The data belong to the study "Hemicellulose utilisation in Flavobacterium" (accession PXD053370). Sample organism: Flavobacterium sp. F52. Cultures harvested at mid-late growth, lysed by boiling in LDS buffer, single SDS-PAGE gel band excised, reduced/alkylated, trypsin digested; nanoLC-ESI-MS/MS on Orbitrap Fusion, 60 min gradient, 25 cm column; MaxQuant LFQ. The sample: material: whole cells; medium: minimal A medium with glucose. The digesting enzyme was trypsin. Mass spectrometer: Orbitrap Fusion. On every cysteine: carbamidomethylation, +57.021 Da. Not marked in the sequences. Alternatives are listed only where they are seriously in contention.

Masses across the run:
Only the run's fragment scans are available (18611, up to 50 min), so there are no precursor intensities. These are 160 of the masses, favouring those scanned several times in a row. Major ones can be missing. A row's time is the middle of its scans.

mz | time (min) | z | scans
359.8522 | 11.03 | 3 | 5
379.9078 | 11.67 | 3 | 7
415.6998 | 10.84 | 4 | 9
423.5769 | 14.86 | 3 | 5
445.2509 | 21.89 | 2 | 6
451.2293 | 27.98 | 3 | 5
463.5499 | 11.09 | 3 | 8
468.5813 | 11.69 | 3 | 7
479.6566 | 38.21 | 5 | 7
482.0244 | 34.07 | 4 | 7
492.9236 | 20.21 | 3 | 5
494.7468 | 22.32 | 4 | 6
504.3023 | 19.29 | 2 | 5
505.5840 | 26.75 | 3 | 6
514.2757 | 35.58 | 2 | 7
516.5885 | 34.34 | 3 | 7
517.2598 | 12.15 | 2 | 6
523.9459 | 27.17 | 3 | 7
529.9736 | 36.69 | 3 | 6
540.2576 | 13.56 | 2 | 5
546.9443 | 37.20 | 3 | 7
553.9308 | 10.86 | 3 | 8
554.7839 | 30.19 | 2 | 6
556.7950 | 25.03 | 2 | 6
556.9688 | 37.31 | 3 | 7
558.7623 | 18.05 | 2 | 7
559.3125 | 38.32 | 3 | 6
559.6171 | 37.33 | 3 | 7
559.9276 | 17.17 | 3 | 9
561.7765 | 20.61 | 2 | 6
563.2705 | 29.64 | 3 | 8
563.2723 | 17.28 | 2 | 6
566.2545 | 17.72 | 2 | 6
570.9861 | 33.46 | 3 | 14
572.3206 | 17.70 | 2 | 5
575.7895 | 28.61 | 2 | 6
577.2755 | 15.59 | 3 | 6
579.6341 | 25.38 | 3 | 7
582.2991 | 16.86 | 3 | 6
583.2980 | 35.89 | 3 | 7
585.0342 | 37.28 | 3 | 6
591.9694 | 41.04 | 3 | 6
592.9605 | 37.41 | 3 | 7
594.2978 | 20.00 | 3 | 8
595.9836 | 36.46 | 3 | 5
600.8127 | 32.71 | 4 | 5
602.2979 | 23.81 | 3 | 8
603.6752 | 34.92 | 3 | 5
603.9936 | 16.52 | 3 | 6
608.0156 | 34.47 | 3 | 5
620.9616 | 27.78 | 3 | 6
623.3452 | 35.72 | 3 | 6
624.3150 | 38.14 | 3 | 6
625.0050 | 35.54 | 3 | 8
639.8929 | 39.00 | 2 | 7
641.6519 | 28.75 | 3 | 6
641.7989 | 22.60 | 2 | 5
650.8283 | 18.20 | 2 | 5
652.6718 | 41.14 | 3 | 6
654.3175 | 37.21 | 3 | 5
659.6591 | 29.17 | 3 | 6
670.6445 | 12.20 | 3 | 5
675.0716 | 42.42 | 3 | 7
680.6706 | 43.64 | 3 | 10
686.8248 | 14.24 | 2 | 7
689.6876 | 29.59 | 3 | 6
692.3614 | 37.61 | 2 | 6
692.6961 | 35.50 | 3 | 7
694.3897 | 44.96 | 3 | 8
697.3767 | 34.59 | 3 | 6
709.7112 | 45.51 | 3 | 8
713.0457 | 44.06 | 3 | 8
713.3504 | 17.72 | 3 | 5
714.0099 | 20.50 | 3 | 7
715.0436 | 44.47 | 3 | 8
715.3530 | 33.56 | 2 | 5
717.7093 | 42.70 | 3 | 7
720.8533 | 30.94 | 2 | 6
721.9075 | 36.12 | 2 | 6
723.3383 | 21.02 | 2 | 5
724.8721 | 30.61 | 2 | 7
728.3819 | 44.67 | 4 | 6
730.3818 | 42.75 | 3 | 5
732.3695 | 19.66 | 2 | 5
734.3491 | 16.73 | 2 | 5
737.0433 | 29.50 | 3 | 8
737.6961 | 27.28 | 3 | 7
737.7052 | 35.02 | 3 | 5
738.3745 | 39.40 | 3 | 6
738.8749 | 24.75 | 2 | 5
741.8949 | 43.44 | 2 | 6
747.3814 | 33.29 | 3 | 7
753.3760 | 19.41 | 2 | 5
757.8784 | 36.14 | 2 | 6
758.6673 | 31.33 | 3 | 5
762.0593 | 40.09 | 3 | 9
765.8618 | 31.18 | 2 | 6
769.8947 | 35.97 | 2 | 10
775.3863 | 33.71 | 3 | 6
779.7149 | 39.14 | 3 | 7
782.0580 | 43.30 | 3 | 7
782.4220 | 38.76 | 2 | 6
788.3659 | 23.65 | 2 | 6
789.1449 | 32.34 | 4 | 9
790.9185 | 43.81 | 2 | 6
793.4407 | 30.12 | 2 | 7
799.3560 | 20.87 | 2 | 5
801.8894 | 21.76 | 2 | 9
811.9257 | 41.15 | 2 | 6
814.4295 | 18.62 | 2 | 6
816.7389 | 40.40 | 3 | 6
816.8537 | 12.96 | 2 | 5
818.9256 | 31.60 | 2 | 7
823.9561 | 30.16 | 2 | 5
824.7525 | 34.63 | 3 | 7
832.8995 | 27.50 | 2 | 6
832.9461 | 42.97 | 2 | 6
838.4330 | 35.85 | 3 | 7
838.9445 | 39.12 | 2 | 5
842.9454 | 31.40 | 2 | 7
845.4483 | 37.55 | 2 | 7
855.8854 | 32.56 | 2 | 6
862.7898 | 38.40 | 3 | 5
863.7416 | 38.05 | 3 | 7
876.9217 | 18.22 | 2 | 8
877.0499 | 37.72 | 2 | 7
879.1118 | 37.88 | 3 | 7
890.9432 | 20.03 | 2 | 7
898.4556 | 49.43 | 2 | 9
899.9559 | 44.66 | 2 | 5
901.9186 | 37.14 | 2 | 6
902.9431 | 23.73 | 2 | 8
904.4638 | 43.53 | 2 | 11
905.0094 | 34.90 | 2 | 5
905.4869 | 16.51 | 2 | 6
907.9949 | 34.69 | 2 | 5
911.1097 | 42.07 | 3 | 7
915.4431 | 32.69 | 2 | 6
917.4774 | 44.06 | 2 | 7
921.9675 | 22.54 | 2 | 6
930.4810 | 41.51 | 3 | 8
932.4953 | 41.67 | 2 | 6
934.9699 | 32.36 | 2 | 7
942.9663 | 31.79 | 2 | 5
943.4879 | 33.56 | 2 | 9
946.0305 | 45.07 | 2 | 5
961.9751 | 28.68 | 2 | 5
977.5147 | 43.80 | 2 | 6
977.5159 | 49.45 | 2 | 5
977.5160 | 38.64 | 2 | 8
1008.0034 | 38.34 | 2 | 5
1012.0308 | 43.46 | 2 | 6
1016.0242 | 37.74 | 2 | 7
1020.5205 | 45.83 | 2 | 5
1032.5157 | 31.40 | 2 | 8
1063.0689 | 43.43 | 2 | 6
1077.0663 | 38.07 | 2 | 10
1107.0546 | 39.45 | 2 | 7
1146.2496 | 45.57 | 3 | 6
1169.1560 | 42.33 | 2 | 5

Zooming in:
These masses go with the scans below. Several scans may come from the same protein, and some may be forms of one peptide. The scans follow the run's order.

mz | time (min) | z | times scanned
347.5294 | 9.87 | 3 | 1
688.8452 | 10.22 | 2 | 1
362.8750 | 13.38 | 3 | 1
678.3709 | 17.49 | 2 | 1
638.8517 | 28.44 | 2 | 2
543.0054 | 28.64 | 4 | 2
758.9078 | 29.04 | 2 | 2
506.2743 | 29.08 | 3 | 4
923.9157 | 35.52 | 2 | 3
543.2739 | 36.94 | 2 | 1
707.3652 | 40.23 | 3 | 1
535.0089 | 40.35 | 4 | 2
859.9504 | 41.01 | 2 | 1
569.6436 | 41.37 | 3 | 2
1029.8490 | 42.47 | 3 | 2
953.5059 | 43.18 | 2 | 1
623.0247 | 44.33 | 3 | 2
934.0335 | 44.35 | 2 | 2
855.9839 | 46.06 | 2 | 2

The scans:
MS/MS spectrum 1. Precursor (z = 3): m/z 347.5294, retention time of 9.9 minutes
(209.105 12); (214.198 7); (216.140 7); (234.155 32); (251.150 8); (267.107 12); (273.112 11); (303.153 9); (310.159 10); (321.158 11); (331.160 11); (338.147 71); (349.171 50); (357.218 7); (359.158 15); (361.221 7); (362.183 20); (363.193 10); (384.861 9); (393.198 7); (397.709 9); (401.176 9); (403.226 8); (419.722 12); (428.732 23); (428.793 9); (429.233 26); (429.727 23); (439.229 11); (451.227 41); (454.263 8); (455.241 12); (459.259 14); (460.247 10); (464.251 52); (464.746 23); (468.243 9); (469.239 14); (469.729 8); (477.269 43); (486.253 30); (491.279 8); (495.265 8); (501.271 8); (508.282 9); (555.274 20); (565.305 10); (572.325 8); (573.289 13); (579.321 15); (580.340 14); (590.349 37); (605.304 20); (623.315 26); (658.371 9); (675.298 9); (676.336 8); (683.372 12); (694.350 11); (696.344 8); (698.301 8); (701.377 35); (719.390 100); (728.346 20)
Possible peptides:
  IAHELKDSK - almost certain, 99%
Ion assignments: 349.171 y3, 477.269 y4, 590.349 y5, 719.390 y6, 428.732 y7²⁺, 464.251 y8²⁺, 451.227 b4, 331.160 y3-H2O, 459.259 y4-H2O, 460.247 y4-NH3, 701.377 y6-H2O, 419.722 y7-H2O²⁺, 455.241 y8-H2O²⁺, 439.229 b8-NH3²⁺, 338.147 internal AHE, 486.253 internal ELKD

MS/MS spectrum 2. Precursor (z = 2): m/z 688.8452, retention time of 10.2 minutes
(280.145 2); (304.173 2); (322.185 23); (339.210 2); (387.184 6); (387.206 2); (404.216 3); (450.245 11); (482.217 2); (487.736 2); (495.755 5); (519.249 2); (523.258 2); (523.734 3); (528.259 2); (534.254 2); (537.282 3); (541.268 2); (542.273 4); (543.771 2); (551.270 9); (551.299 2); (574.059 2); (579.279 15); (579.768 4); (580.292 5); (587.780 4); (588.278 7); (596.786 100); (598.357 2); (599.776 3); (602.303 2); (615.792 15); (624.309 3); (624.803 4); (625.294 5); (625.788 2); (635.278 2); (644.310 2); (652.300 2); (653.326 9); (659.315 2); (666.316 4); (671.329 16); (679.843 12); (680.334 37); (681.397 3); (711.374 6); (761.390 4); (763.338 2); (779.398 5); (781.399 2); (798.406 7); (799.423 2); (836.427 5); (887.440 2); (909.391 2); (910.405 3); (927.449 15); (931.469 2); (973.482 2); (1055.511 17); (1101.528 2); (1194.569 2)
Possible peptides:
  AIHQESIGHQEK - almost certain, 99%
Ion assignments: 404.216 y3, 541.268 y4, 711.374 y6, 798.406 y7, 927.449 y8, 1055.511 y9, 528.259 y9²⁺, 596.786 y10²⁺, 653.326 y11²⁺, 322.185 b3, 450.245 b4, 579.279 b5, 666.316 b6, 779.398 b7, 836.427 b8, 973.482 b9, 1101.528 b10, 551.270 b10²⁺, 615.792 b11²⁺, 387.184 y3-NH3, 523.258 y4-H2O, 910.405 y8-NH3, 519.249 y9-H2O²⁺, 587.780 y10-H2O²⁺, 588.278 y10-NH3²⁺, 644.310 y11-H2O²⁺, 304.173 b3-H2O, 761.390 b7-H2O, 542.273 b10-H2O²⁺, 679.843 precursor-H2O²⁺, 680.334 precursor-NH3²⁺

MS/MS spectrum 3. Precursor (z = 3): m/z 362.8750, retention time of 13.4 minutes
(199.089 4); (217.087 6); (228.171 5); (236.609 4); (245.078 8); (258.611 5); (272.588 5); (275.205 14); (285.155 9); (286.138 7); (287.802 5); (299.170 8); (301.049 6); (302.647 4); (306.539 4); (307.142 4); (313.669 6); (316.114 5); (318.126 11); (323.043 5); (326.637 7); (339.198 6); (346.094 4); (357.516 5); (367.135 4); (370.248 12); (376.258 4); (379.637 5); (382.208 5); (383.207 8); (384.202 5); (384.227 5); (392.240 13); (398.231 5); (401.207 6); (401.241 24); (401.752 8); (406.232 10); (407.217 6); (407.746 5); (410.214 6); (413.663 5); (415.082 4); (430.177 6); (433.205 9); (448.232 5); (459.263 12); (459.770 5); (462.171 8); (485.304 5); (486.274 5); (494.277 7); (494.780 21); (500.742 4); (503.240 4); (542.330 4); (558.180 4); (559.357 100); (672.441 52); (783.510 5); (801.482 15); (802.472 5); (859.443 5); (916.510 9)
Possible peptides:
  VADEIGQVKK - almost certain, 99%
Ion assignments: 275.205 y2, 559.357 y5, 672.441 y6, 801.482 y7, 401.241 y7²⁺, 916.510 y8, 494.277 y9²⁺, 286.138 b3, 485.304 y4-NH3, 542.330 y5-NH3, 392.240 y7-H2O²⁺, 228.171 internal VK, 245.078 internal DE, 285.155 internal GQV, 299.170 internal IGQ, 316.114 internal ADE

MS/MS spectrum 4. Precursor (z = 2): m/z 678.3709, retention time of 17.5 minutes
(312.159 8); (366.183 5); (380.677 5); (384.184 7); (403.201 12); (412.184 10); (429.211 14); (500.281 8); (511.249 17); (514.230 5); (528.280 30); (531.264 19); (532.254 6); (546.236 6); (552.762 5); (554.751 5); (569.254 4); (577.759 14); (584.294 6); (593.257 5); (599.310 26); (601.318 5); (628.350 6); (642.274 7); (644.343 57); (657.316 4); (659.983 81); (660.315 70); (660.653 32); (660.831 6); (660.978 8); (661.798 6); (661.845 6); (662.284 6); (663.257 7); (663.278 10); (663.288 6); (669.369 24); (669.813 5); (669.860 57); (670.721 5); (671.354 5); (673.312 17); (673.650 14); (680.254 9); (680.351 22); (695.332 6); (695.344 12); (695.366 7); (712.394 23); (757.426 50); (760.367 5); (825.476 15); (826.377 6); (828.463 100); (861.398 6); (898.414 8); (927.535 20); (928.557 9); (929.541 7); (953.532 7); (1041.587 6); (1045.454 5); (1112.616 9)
Possible peptides:
  KDANVAILQNNR - almost certain, 99%
Ion assignments: 403.201 y3, 531.264 y4, 644.343 y5, 757.426 y6, 828.463 y7, 927.535 y8, 1041.587 y9, 1112.616 y10, 429.211 b4, 528.280 b5, 599.310 b6, 712.394 b7, 825.476 b8, 953.532 b9, 514.230 y4-NH3, 412.184 b4-NH3, 511.249 b5-NH3, 695.366 b7-NH3, 500.281 a5, 669.369 precursor-H2O²⁺, 669.860 precursor-NH3²⁺

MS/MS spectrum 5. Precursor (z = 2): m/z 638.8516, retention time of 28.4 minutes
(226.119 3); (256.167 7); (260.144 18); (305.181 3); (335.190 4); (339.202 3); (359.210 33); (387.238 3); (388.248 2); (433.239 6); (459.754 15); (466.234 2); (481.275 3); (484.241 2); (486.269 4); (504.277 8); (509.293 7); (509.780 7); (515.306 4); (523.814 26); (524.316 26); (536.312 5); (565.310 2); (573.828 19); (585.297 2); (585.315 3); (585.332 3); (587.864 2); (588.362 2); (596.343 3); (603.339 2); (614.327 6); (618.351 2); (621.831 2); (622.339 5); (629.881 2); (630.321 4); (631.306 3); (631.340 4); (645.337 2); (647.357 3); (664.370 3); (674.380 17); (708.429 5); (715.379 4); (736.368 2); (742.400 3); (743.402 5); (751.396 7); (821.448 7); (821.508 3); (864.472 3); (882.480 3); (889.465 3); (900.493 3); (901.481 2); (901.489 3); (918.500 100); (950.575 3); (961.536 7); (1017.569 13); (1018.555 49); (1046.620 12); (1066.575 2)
Possible peptides:
  MKVPFGIAQTGK - highly likely, 90%
Ion assignments: 305.181 y3, 433.239 y4, 504.277 y5, 674.380 y7, 821.448 y8, 918.500 y9, 459.754 y9²⁺, 1017.569 y10, 509.293 y10²⁺, 260.144 b2, 359.210 b3, 486.269 y5-H2O, 900.493 y9-H2O, 901.481 y9-NH3, 585.315 b5-H2O
Probably mixed in: MKGPISQFIEK (2+), giving 614.327 b6, 751.396 y6, 961.536 y8, 1018.555 y9

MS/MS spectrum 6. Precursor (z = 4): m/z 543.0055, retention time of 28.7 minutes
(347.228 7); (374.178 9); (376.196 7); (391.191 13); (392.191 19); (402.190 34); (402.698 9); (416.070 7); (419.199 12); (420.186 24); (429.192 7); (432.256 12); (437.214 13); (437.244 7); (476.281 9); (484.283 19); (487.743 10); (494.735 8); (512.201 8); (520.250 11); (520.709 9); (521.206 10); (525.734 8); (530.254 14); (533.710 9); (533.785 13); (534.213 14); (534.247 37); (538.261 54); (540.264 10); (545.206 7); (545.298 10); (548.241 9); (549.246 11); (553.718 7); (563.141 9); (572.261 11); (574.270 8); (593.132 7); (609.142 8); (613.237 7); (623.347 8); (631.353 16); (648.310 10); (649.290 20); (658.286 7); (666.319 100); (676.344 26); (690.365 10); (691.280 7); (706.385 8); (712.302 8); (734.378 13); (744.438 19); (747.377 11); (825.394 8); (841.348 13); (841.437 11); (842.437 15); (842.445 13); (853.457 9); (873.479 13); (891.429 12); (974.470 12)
Possible peptides:
  ATSFTHAM[Oxidation]QM[Oxidation]GTEIFHSLK - highly likely, 90%
Ion assignments: 347.228 y3, 484.283 y4, 631.353 y5, 744.438 y6, 873.479 y7, 437.244 y7²⁺

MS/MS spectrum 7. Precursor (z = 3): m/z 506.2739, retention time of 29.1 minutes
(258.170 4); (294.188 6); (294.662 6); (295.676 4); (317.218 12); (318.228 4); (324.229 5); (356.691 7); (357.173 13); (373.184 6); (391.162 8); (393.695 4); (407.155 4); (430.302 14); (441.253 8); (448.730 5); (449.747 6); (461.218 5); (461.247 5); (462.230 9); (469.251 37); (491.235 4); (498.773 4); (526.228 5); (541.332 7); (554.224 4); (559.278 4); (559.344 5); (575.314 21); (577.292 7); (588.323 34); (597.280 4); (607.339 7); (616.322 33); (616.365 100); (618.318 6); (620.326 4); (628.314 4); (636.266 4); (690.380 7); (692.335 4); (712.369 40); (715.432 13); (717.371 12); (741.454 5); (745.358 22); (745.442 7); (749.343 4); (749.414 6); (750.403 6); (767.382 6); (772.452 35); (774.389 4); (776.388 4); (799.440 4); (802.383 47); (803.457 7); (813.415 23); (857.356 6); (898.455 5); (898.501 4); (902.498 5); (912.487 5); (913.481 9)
Possible peptides:
  TRPGGFEGVGEIGLK - almost certain, 99%
Ion assignments: 317.218 y3, 430.302 y4, 559.344 y5, 616.365 y6, 715.432 y7, 772.452 y8, 469.251 b5, 616.322 b6, 745.358 b7, 373.184 b7²⁺, 802.383 b8, 541.332 y5-H2O, 441.253 a5, 588.323 a6, 717.371 a7, 774.389 a8, 391.162 internal GGFE

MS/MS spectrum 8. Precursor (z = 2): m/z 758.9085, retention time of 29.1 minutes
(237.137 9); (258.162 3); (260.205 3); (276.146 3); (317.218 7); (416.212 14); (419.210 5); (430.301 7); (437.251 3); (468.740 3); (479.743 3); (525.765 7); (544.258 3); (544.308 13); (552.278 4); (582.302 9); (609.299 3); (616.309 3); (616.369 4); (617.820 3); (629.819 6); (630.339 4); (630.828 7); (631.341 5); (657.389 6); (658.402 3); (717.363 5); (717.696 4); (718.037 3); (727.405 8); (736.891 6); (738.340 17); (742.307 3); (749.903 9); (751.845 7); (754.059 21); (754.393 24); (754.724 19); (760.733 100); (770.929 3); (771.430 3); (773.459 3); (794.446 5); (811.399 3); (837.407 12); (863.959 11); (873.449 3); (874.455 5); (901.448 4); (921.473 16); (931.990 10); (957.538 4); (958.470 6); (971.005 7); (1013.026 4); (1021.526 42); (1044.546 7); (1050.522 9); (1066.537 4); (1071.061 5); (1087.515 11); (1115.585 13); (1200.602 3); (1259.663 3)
Same neutral mass as scan 7, in a different charge state and at about the same time. Recurring here: that scan's b6, y3, y4 and y6.
Possible peptides:
  TRPGGFEGVGEIGLK - highly likely, 90%
Ion assignments: 317.218 y3, 430.301 y4, 616.369 y6, 1259.663 y13, 630.339 y13²⁺, 616.309 b6, 901.448 b9, 958.470 b10, 479.743 b10²⁺, 1087.515 b11, 544.258 b11²⁺, 1200.602 b12, 749.903 precursor-H2O²⁺

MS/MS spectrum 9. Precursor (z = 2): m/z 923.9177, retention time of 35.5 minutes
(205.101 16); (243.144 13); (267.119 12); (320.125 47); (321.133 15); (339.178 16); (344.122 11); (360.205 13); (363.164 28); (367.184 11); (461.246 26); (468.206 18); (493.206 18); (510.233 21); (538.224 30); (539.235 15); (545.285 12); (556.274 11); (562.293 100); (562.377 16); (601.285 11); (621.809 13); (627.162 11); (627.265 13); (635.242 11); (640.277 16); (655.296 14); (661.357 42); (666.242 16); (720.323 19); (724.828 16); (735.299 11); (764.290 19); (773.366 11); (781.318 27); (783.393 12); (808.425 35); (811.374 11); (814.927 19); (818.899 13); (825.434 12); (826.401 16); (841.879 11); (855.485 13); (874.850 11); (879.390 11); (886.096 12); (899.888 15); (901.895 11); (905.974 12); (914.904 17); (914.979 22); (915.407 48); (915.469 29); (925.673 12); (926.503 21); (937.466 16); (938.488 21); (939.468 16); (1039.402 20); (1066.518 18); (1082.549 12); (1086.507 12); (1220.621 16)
Possible peptides:
  FGDAFNEQ[Deamidated]EFVTTNAR - highly likely, 90%
Ion assignments: 360.205 y3, 461.246 y4, 562.293 y5, 661.357 y6, 808.425 y7, 937.466 y8, 1066.518 y9, 655.296 y11²⁺, 205.101 b2, 320.125 b3, 538.224 b5, 781.318 b7, 1039.402 b9, 720.323 y12-NH3²⁺, 841.879 y15-NH3²⁺, 635.242 b6-NH3, 764.290 b7-NH3, 510.233 a5, 914.904 precursor-H2O²⁺, 915.407 precursor-NH3²⁺

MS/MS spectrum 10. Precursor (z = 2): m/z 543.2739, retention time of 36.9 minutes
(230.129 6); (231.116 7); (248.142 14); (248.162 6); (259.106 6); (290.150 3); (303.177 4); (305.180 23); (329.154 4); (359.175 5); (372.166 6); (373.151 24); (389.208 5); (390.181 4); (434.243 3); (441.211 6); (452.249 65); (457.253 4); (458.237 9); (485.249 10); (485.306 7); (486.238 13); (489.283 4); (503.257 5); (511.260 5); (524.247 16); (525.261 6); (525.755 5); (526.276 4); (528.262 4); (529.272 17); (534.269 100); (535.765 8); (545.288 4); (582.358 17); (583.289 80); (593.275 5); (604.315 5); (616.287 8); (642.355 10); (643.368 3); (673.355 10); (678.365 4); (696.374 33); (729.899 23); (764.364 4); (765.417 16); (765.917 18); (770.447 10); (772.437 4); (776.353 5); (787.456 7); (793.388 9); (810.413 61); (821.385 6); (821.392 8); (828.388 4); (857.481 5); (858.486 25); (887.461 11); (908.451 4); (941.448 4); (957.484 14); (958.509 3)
Possible peptides:
  QFNLMFGTK - almost certain, 99%
Ion assignments: 248.162 y2, 305.180 y3, 452.249 y4, 583.289 y5, 696.374 y6, 810.413 y7, 957.484 y8, 390.181 b3, 503.257 b4, 434.243 y4-H2O, 678.365 y6-H2O, 793.388 y7-NH3, 259.106 b2-NH3, 372.166 b3-H2O, 373.151 b3-NH3, 485.249 b4-H2O, 486.238 b4-NH3, 616.287 b5-H2O, 248.142 a2, 534.269 precursor-H2O²⁺, 359.175 internal NLM

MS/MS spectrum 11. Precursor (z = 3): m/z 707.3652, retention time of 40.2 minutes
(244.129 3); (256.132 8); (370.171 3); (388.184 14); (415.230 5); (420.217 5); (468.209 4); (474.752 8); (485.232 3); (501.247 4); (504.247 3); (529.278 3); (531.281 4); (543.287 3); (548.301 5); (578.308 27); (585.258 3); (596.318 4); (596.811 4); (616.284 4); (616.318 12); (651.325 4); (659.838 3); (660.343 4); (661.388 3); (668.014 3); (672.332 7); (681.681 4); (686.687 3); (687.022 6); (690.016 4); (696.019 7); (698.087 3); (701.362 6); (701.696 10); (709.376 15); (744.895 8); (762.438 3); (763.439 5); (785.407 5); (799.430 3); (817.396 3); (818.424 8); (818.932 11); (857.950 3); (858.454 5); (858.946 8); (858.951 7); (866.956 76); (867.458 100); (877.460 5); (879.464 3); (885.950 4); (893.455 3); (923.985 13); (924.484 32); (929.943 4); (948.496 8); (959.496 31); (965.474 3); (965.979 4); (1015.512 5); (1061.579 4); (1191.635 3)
Possible peptides:
  TTANPFAVQEIADTLKGTDK - almost certain, 99%
Ion assignments: 548.301 y5, 661.388 y6, 762.438 y7, 877.460 y8, 948.496 y9, 474.752 y9²⁺, 1061.579 y10, 659.838 y12²⁺, 709.376 y13²⁺, 744.895 y14²⁺, 818.424 y15²⁺, 866.956 y16²⁺, 923.985 y17²⁺, 616.318 y17³⁺, 959.496 y18²⁺, 388.184 b4, 485.232 b5, 879.464 b17²⁺, 244.129 y2-H2O, 531.281 y5-NH3, 651.325 y12-NH3²⁺, 857.950 y16-H2O²⁺, 858.454 y16-NH3²⁺, 256.132 b3-H2O, 370.171 b4-H2O, 468.209 b5-NH3, 701.362 precursor-H2O³⁺, 701.696 precursor-NH3³⁺, 415.230 internal PFAV, 543.287 internal PFAVQ, 672.332 internal PFAVQE, 660.343 y12²⁺ M+1, 818.932 y15²⁺ M+1, 858.951 y16-NH3²⁺ M+1, 867.458 y16²⁺ M+1

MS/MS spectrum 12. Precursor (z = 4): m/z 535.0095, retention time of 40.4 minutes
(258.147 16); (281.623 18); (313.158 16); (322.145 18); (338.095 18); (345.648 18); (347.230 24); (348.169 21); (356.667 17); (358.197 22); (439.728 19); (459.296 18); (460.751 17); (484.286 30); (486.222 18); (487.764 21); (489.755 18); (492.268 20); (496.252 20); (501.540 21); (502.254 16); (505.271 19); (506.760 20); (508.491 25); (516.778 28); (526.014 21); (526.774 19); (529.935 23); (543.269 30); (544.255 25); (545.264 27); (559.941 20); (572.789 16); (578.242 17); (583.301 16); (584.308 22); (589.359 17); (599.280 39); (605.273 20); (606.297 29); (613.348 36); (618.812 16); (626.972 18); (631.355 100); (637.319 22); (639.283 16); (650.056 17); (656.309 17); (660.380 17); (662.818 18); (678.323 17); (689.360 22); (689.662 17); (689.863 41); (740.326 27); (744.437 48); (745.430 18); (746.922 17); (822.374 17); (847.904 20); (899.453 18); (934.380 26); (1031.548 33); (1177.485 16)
Compared with scan 6, the neutral mass is about 31.98 Da lighter. The peaks in common include that scan's y3, y4, y5 and y6.
Possible peptides:
  ATSFTHAMQMGTEIFHSLK - highly likely, 90%
Ion assignments: 347.230 y3, 484.286 y4, 631.355 y5, 744.437 y6, 487.764 y8²⁺, 1031.548 y9, 613.348 y5-H2O, 572.789 y10-H2O²⁺, 637.319 y11-NH3²⁺

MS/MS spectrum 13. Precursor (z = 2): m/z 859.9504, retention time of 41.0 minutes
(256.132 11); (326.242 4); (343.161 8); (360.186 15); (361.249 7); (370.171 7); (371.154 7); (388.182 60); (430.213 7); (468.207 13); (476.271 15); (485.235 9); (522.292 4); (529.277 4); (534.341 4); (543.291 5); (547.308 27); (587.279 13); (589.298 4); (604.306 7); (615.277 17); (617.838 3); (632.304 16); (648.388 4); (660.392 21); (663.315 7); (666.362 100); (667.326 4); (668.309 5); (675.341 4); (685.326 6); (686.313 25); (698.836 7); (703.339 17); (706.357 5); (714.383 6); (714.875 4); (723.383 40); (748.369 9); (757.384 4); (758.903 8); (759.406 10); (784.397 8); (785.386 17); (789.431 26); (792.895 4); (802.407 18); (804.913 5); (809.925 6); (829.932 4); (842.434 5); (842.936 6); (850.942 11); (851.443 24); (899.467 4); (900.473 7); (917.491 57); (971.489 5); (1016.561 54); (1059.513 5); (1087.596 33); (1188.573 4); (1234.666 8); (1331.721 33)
Against scan 11, this peptide measures about 401.19 Da lighter. Shared peaks include that scan's b4 and b5. Moved by the same mass, divided by the ion's charge: that scan's y8 to 476.271 (y4 here), y9 to 547.308 (y5 here), y10 to 660.392 (y6 here), y15²⁺ to 617.838 (y11²⁺ here), y16²⁺ to 666.362 (y12²⁺ here).
Possible peptides:
  TTANPFAVQEIADTLK - almost certain, 99%
Ion assignments: 476.271 y4, 547.308 y5, 660.392 y6, 789.431 y7, 917.491 y8, 1016.561 y9, 1087.596 y10, 1234.666 y11, 617.838 y11²⁺, 1331.721 y12, 666.362 y12²⁺, 723.383 y13²⁺, 758.903 y14²⁺, 388.182 b4, 485.235 b5, 632.304 b6, 703.339 b7, 802.407 b8, 1059.513 b10, 900.473 y8-NH3, 714.383 y13-H2O²⁺, 714.875 y13-NH3²⁺, 256.132 b3-H2O, 370.171 b4-H2O, 371.154 b4-NH3, 468.207 b5-NH3, 615.277 b6-NH3, 685.326 b7-H2O, 686.313 b7-NH3, 784.397 b8-H2O, 785.386 b8-NH3, 360.186 a4, 604.306 a6, 675.341 a7, 850.942 precursor-H2O²⁺, 851.443 precursor-NH3²⁺, 543.291 internal PFAVQ, 759.406 y14²⁺ M+1

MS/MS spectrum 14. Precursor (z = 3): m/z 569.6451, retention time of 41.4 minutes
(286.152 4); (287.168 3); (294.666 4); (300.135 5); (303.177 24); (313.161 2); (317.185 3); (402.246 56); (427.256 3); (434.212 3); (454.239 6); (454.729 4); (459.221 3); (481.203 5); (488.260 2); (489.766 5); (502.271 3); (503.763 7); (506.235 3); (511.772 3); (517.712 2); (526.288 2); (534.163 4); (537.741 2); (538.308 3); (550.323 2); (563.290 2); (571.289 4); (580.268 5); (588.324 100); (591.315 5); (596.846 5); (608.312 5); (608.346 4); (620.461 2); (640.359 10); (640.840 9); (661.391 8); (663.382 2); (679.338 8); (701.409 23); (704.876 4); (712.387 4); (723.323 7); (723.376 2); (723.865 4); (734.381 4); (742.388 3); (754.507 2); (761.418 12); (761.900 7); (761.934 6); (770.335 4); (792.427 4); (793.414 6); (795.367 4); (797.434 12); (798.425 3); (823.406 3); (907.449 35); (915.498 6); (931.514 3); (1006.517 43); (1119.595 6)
Possible peptides:
  LALEHDIDVLWVGAR - almost certain, 99%
Ion assignments: 303.177 y3, 402.246 y4, 588.324 y5, 294.666 y5²⁺, 701.409 y6, 915.498 y8, 640.840 y11²⁺, 761.900 y13²⁺, 427.256 b4, 679.338 b6, 792.427 b7, 907.449 b8, 1006.517 b9, 503.763 b9²⁺, 1119.595 b10, 286.152 y3-NH3, 481.203 internal HDID

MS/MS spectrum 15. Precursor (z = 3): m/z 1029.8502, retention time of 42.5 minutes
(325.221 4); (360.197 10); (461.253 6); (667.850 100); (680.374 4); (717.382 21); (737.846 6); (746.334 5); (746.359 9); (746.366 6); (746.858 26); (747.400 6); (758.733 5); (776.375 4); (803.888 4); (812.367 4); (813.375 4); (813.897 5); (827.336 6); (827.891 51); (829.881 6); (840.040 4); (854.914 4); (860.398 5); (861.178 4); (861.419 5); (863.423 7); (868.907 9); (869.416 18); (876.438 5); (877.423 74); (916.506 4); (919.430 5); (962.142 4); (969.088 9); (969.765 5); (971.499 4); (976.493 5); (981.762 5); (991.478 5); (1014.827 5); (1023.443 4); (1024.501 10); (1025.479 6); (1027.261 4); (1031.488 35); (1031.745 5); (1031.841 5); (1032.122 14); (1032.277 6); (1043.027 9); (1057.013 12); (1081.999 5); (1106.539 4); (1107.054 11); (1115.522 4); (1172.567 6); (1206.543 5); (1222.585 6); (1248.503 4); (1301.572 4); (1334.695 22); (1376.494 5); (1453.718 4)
Possible peptides:
  KLQYFDPELNENYVPYVVETSVGLDR - highly likely, 90%
Ion assignments: 747.400 y7, 876.438 y8, 1334.695 y12, 667.850 y12²⁺, 717.382 y13²⁺, 680.374 b5, 746.359 b12²⁺, 827.891 b13²⁺, 877.423 b14²⁺, 1057.013 b17²⁺, 1106.539 b18²⁺, 737.846 b12-NH3²⁺, 868.907 b14-NH3²⁺, 869.416 b14-NH3²⁺ M+1

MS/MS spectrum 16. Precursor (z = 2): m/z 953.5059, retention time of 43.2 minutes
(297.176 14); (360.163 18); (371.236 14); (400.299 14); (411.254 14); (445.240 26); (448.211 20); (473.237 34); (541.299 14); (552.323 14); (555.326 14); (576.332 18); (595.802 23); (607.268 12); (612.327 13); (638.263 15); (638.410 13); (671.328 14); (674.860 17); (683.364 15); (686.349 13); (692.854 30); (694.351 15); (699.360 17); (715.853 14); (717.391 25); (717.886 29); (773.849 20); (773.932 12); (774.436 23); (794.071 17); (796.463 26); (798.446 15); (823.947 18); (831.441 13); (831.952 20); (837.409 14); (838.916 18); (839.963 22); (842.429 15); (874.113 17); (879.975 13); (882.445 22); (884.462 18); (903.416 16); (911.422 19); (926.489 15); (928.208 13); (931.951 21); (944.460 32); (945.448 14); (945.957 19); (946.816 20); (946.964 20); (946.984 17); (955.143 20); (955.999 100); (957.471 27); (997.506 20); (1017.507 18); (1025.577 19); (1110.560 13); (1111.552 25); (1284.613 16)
Possible peptides:
  FPDLPLIIDPSHITGDR - almost certain, 99%
Ion assignments: 448.211 y4, 882.445 y8, 1110.560 y10, 612.327 y11²⁺, 717.391 y13²⁺, 773.932 y14²⁺, 831.441 y15²⁺, 879.975 y16²⁺, 473.237 b4, 683.364 b6, 796.463 b7, 717.886 y13²⁺ M+1

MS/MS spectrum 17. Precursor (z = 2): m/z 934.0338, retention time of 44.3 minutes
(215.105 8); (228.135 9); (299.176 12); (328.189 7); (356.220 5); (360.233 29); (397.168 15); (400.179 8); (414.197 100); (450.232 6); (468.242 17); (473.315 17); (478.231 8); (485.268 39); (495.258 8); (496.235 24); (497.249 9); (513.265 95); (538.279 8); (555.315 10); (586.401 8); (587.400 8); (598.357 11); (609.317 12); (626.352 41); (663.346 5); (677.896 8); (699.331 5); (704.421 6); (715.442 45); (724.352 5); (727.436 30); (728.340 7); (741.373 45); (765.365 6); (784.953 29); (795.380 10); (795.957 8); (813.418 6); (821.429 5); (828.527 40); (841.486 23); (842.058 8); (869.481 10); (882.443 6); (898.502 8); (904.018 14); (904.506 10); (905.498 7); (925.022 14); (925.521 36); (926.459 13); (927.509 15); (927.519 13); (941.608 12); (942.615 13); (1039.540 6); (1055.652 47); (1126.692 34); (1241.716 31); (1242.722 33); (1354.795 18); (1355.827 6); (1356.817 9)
Possible peptides:
  ANIDVLDANLLELLGKR - almost certain, 99%
Ion assignments: 360.233 y3, 473.315 y4, 586.401 y5, 715.442 y6, 828.527 y7, 941.608 y8, 1055.652 y9, 1126.692 y10, 1241.716 y11, 1354.795 y12, 677.896 y12²⁺, 727.436 y13²⁺, 784.953 y14²⁺, 841.486 y15²⁺, 898.502 y16²⁺, 299.176 b3, 414.197 b4, 513.265 b5, 626.352 b6, 741.373 b7, 926.459 b9, 1039.540 b10, 397.168 b4-NH3, 495.258 b5-H2O, 496.235 b5-NH3, 609.317 b6-NH3, 724.352 b7-NH3, 795.380 b8-NH3, 485.268 a5, 598.357 a6, 925.022 precursor-H2O²⁺, 925.521 precursor-NH3²⁺, 228.135 internal NI, 942.615 y8 M+1, 1242.722 y11 M+1

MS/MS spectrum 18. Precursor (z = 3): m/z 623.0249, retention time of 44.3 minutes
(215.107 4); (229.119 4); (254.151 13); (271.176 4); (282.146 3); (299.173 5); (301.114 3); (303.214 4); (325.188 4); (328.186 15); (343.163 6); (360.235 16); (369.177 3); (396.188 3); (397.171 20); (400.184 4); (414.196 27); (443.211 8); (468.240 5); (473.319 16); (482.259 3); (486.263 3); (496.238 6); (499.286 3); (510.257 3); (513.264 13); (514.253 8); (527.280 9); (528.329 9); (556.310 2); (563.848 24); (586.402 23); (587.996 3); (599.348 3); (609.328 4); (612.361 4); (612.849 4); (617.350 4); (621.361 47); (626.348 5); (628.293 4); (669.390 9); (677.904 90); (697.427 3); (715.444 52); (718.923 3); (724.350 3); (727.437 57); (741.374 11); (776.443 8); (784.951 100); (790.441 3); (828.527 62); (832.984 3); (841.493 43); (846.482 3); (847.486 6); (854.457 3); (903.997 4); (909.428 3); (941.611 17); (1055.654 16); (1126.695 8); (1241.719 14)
Same neutral mass as scan 17, at another charge and at about the same time. The peaks in common include that scan's y8, y9, y10, y11, y12²⁺, y13²⁺, y14²⁺ and y15²⁺.
Possible peptides:
  ANIDVLDANLLELLGKR - almost certain, 99%
Ion assignments: 303.214 y2, 360.235 y3, 473.319 y4, 586.402 y5, 715.444 y6, 828.527 y7, 941.611 y8, 1055.654 y9, 528.329 y9²⁺, 1126.695 y10, 563.848 y10²⁺, 1241.719 y11, 621.361 y11²⁺, 677.904 y12²⁺, 727.437 y13²⁺, 784.951 y14²⁺, 841.493 y15²⁺, 599.348 y16³⁺, 299.173 b3, 414.196 b4, 513.264 b5, 626.348 b6, 741.374 b7, 697.427 y6-H2O, 612.361 y11-H2O²⁺, 612.849 y11-NH3²⁺, 669.390 y12-NH3²⁺, 718.923 y13-NH3²⁺, 776.443 y14-NH3²⁺, 832.984 y15-NH3²⁺, 282.146 b3-NH3, 396.188 b4-H2O, 397.171 b4-NH3, 496.238 b5-NH3, 724.350 b7-NH3, 909.428 b9-NH3, 271.176 a3, 617.350 precursor-NH3³⁺, 229.119 internal ID, 301.114 internal DAN, 328.186 internal IDV, 443.211 internal DVLD

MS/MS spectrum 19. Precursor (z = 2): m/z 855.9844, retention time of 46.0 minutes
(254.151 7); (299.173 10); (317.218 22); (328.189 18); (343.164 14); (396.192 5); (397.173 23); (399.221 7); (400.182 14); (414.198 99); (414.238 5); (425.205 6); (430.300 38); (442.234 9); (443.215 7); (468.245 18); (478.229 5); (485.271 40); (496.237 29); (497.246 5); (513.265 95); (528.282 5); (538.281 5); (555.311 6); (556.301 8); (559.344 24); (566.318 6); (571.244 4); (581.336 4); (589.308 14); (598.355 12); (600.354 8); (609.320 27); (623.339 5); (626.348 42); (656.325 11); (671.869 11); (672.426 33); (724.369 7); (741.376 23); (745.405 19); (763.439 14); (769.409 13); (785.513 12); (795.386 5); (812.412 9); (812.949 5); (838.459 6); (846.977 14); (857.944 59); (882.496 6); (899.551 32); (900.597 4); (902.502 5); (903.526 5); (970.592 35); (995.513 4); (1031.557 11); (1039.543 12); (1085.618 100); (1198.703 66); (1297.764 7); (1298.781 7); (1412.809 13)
Relative to scan 18, this peptide measures about 156.10 Da lighter. Recurring here: that scan's b3, b4, b5, b6 and b7. Moved by the same mass: scan 18's y4 to 317.218 (y3 here), y5 to 430.300 (y4 here), y6 to 559.344 (y5 here), y7 to 672.426 (y6 here), y8 to 785.513 (y7 here).
Possible peptides:
  ANIDVLDANLLELLGK - almost certain, 98%
Ion assignments: 317.218 y3, 430.300 y4, 559.344 y5, 672.426 y6, 785.513 y7, 899.551 y8, 970.592 y9, 1085.618 y10, 1198.703 y11, 1297.764 y12, 1412.809 y13, 763.439 y14²⁺, 299.173 b3, 414.198 b4, 513.265 b5, 626.348 b6, 741.376 b7, 812.412 b8, 1039.543 b10, 396.192 b4-H2O, 397.173 b4-NH3, 496.237 b5-NH3, 609.320 b6-NH3, 795.386 b8-NH3, 485.271 a5, 598.355 a6, 846.977 precursor-H2O²⁺, 399.221 internal VLDA, 443.215 internal DVLD

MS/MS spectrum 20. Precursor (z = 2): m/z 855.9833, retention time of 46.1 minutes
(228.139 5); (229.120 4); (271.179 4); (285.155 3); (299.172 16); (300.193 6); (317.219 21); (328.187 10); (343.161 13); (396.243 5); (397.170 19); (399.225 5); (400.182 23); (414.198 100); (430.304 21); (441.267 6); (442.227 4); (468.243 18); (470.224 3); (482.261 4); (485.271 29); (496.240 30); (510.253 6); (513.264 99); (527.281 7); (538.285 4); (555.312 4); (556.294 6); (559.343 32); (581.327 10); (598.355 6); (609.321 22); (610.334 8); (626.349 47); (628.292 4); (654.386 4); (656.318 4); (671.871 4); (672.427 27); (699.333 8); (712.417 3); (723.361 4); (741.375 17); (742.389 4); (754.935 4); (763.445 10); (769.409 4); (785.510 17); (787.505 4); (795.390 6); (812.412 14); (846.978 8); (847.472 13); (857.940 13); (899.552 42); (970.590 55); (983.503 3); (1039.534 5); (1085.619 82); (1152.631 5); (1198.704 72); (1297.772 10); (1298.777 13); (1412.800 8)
The same precursor as scan 19 and at about the same time. The peaks in common include that scan's y7, y8, y9, y10, y11, y12, y13 and y14²⁺.
Possible peptides:
  ANIDVLDANLLELLGK - almost certain, 99%
Ion assignments: 317.219 y3, 430.304 y4, 559.343 y5, 672.427 y6, 785.510 y7, 899.552 y8, 970.590 y9, 1085.619 y10, 1198.704 y11, 1297.772 y12, 1412.800 y13, 763.445 y14²⁺, 299.172 b3, 414.198 b4, 513.264 b5, 626.349 b6, 741.375 b7, 812.412 b8, 1039.534 b10, 1152.631 b11, 300.193 y3-NH3, 754.935 y14-NH3²⁺, 397.170 b4-NH3, 496.240 b5-NH3, 609.321 b6-NH3, 723.361 b7-H2O, 795.390 b8-NH3, 271.179 a3, 485.271 a5, 598.355 a6, 846.978 precursor-H2O²⁺, 847.472 precursor-NH3²⁺, 328.187 internal IDV, 343.161 internal NID, 399.225 internal VLDA, 441.267 internal IDVL, 442.227 internal NIDV, 1298.777 y12 M+1

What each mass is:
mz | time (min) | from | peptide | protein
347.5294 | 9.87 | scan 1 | IAHELKDSK | aroF
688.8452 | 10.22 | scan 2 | AIHQESIGHQEK | aroF
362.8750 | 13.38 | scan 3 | VADEIGQVKK | aroF
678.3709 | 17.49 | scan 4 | KDANVAILQNNR | aroF
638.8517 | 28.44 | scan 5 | MKVPFGIAQTGK | glyQS
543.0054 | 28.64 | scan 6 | ATSFTHAM[Oxidation]QM[Oxidation]GTEIFHSLK | -
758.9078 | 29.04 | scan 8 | TRPGGFEGVGEIGLK | aroF
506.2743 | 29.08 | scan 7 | TRPGGFEGVGEIGLK | aroF
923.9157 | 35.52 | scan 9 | FGDAFNEQ[Deamidated]EFVTTNAR | glyQS
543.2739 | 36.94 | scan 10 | QFNLMFGTK | glyQS
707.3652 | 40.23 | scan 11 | TTANPFAVQEIADTLKGTDK | aroF
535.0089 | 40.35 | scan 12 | ATSFTHAMQMGTEIFHSLK | -
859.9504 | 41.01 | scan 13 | TTANPFAVQEIADTLK | aroF
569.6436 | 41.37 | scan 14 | LALEHDIDVLWVGAR | aroF
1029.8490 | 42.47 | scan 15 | KLQYFDPELNENYVPYVVETSVGLDR | glyQS
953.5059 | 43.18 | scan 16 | FPDLPLIIDPSHITGDR | aroF
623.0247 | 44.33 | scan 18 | ANIDVLDANLLELLGKR | aroF
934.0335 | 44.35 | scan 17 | ANIDVLDANLLELLGKR | aroF
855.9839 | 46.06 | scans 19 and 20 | ANIDVLDANLLELLGK | aroF

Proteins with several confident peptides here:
- Scans 1, 2, 3, 4, 7, 8, 11, 13, 14, 16, 17, 18, 19 and 20: 11 peptides of chorismate mutase (aroF, A0AAC9D037, Flavobacterium anhuiense). These scans cover residues 37-45, 58-72, 97-131, 192-208, 278-294, 297-317 and 345-356 of its 360 residues.
- Scans 5, 9, 10 and 15: 4 peptides of Glycine--tRNA ligase (glyQS, A0A444W125, Flavobacterium anhuiense). These scans cover residues 128-143, 194-202, 236-247 and 354-379 of its 513 residues.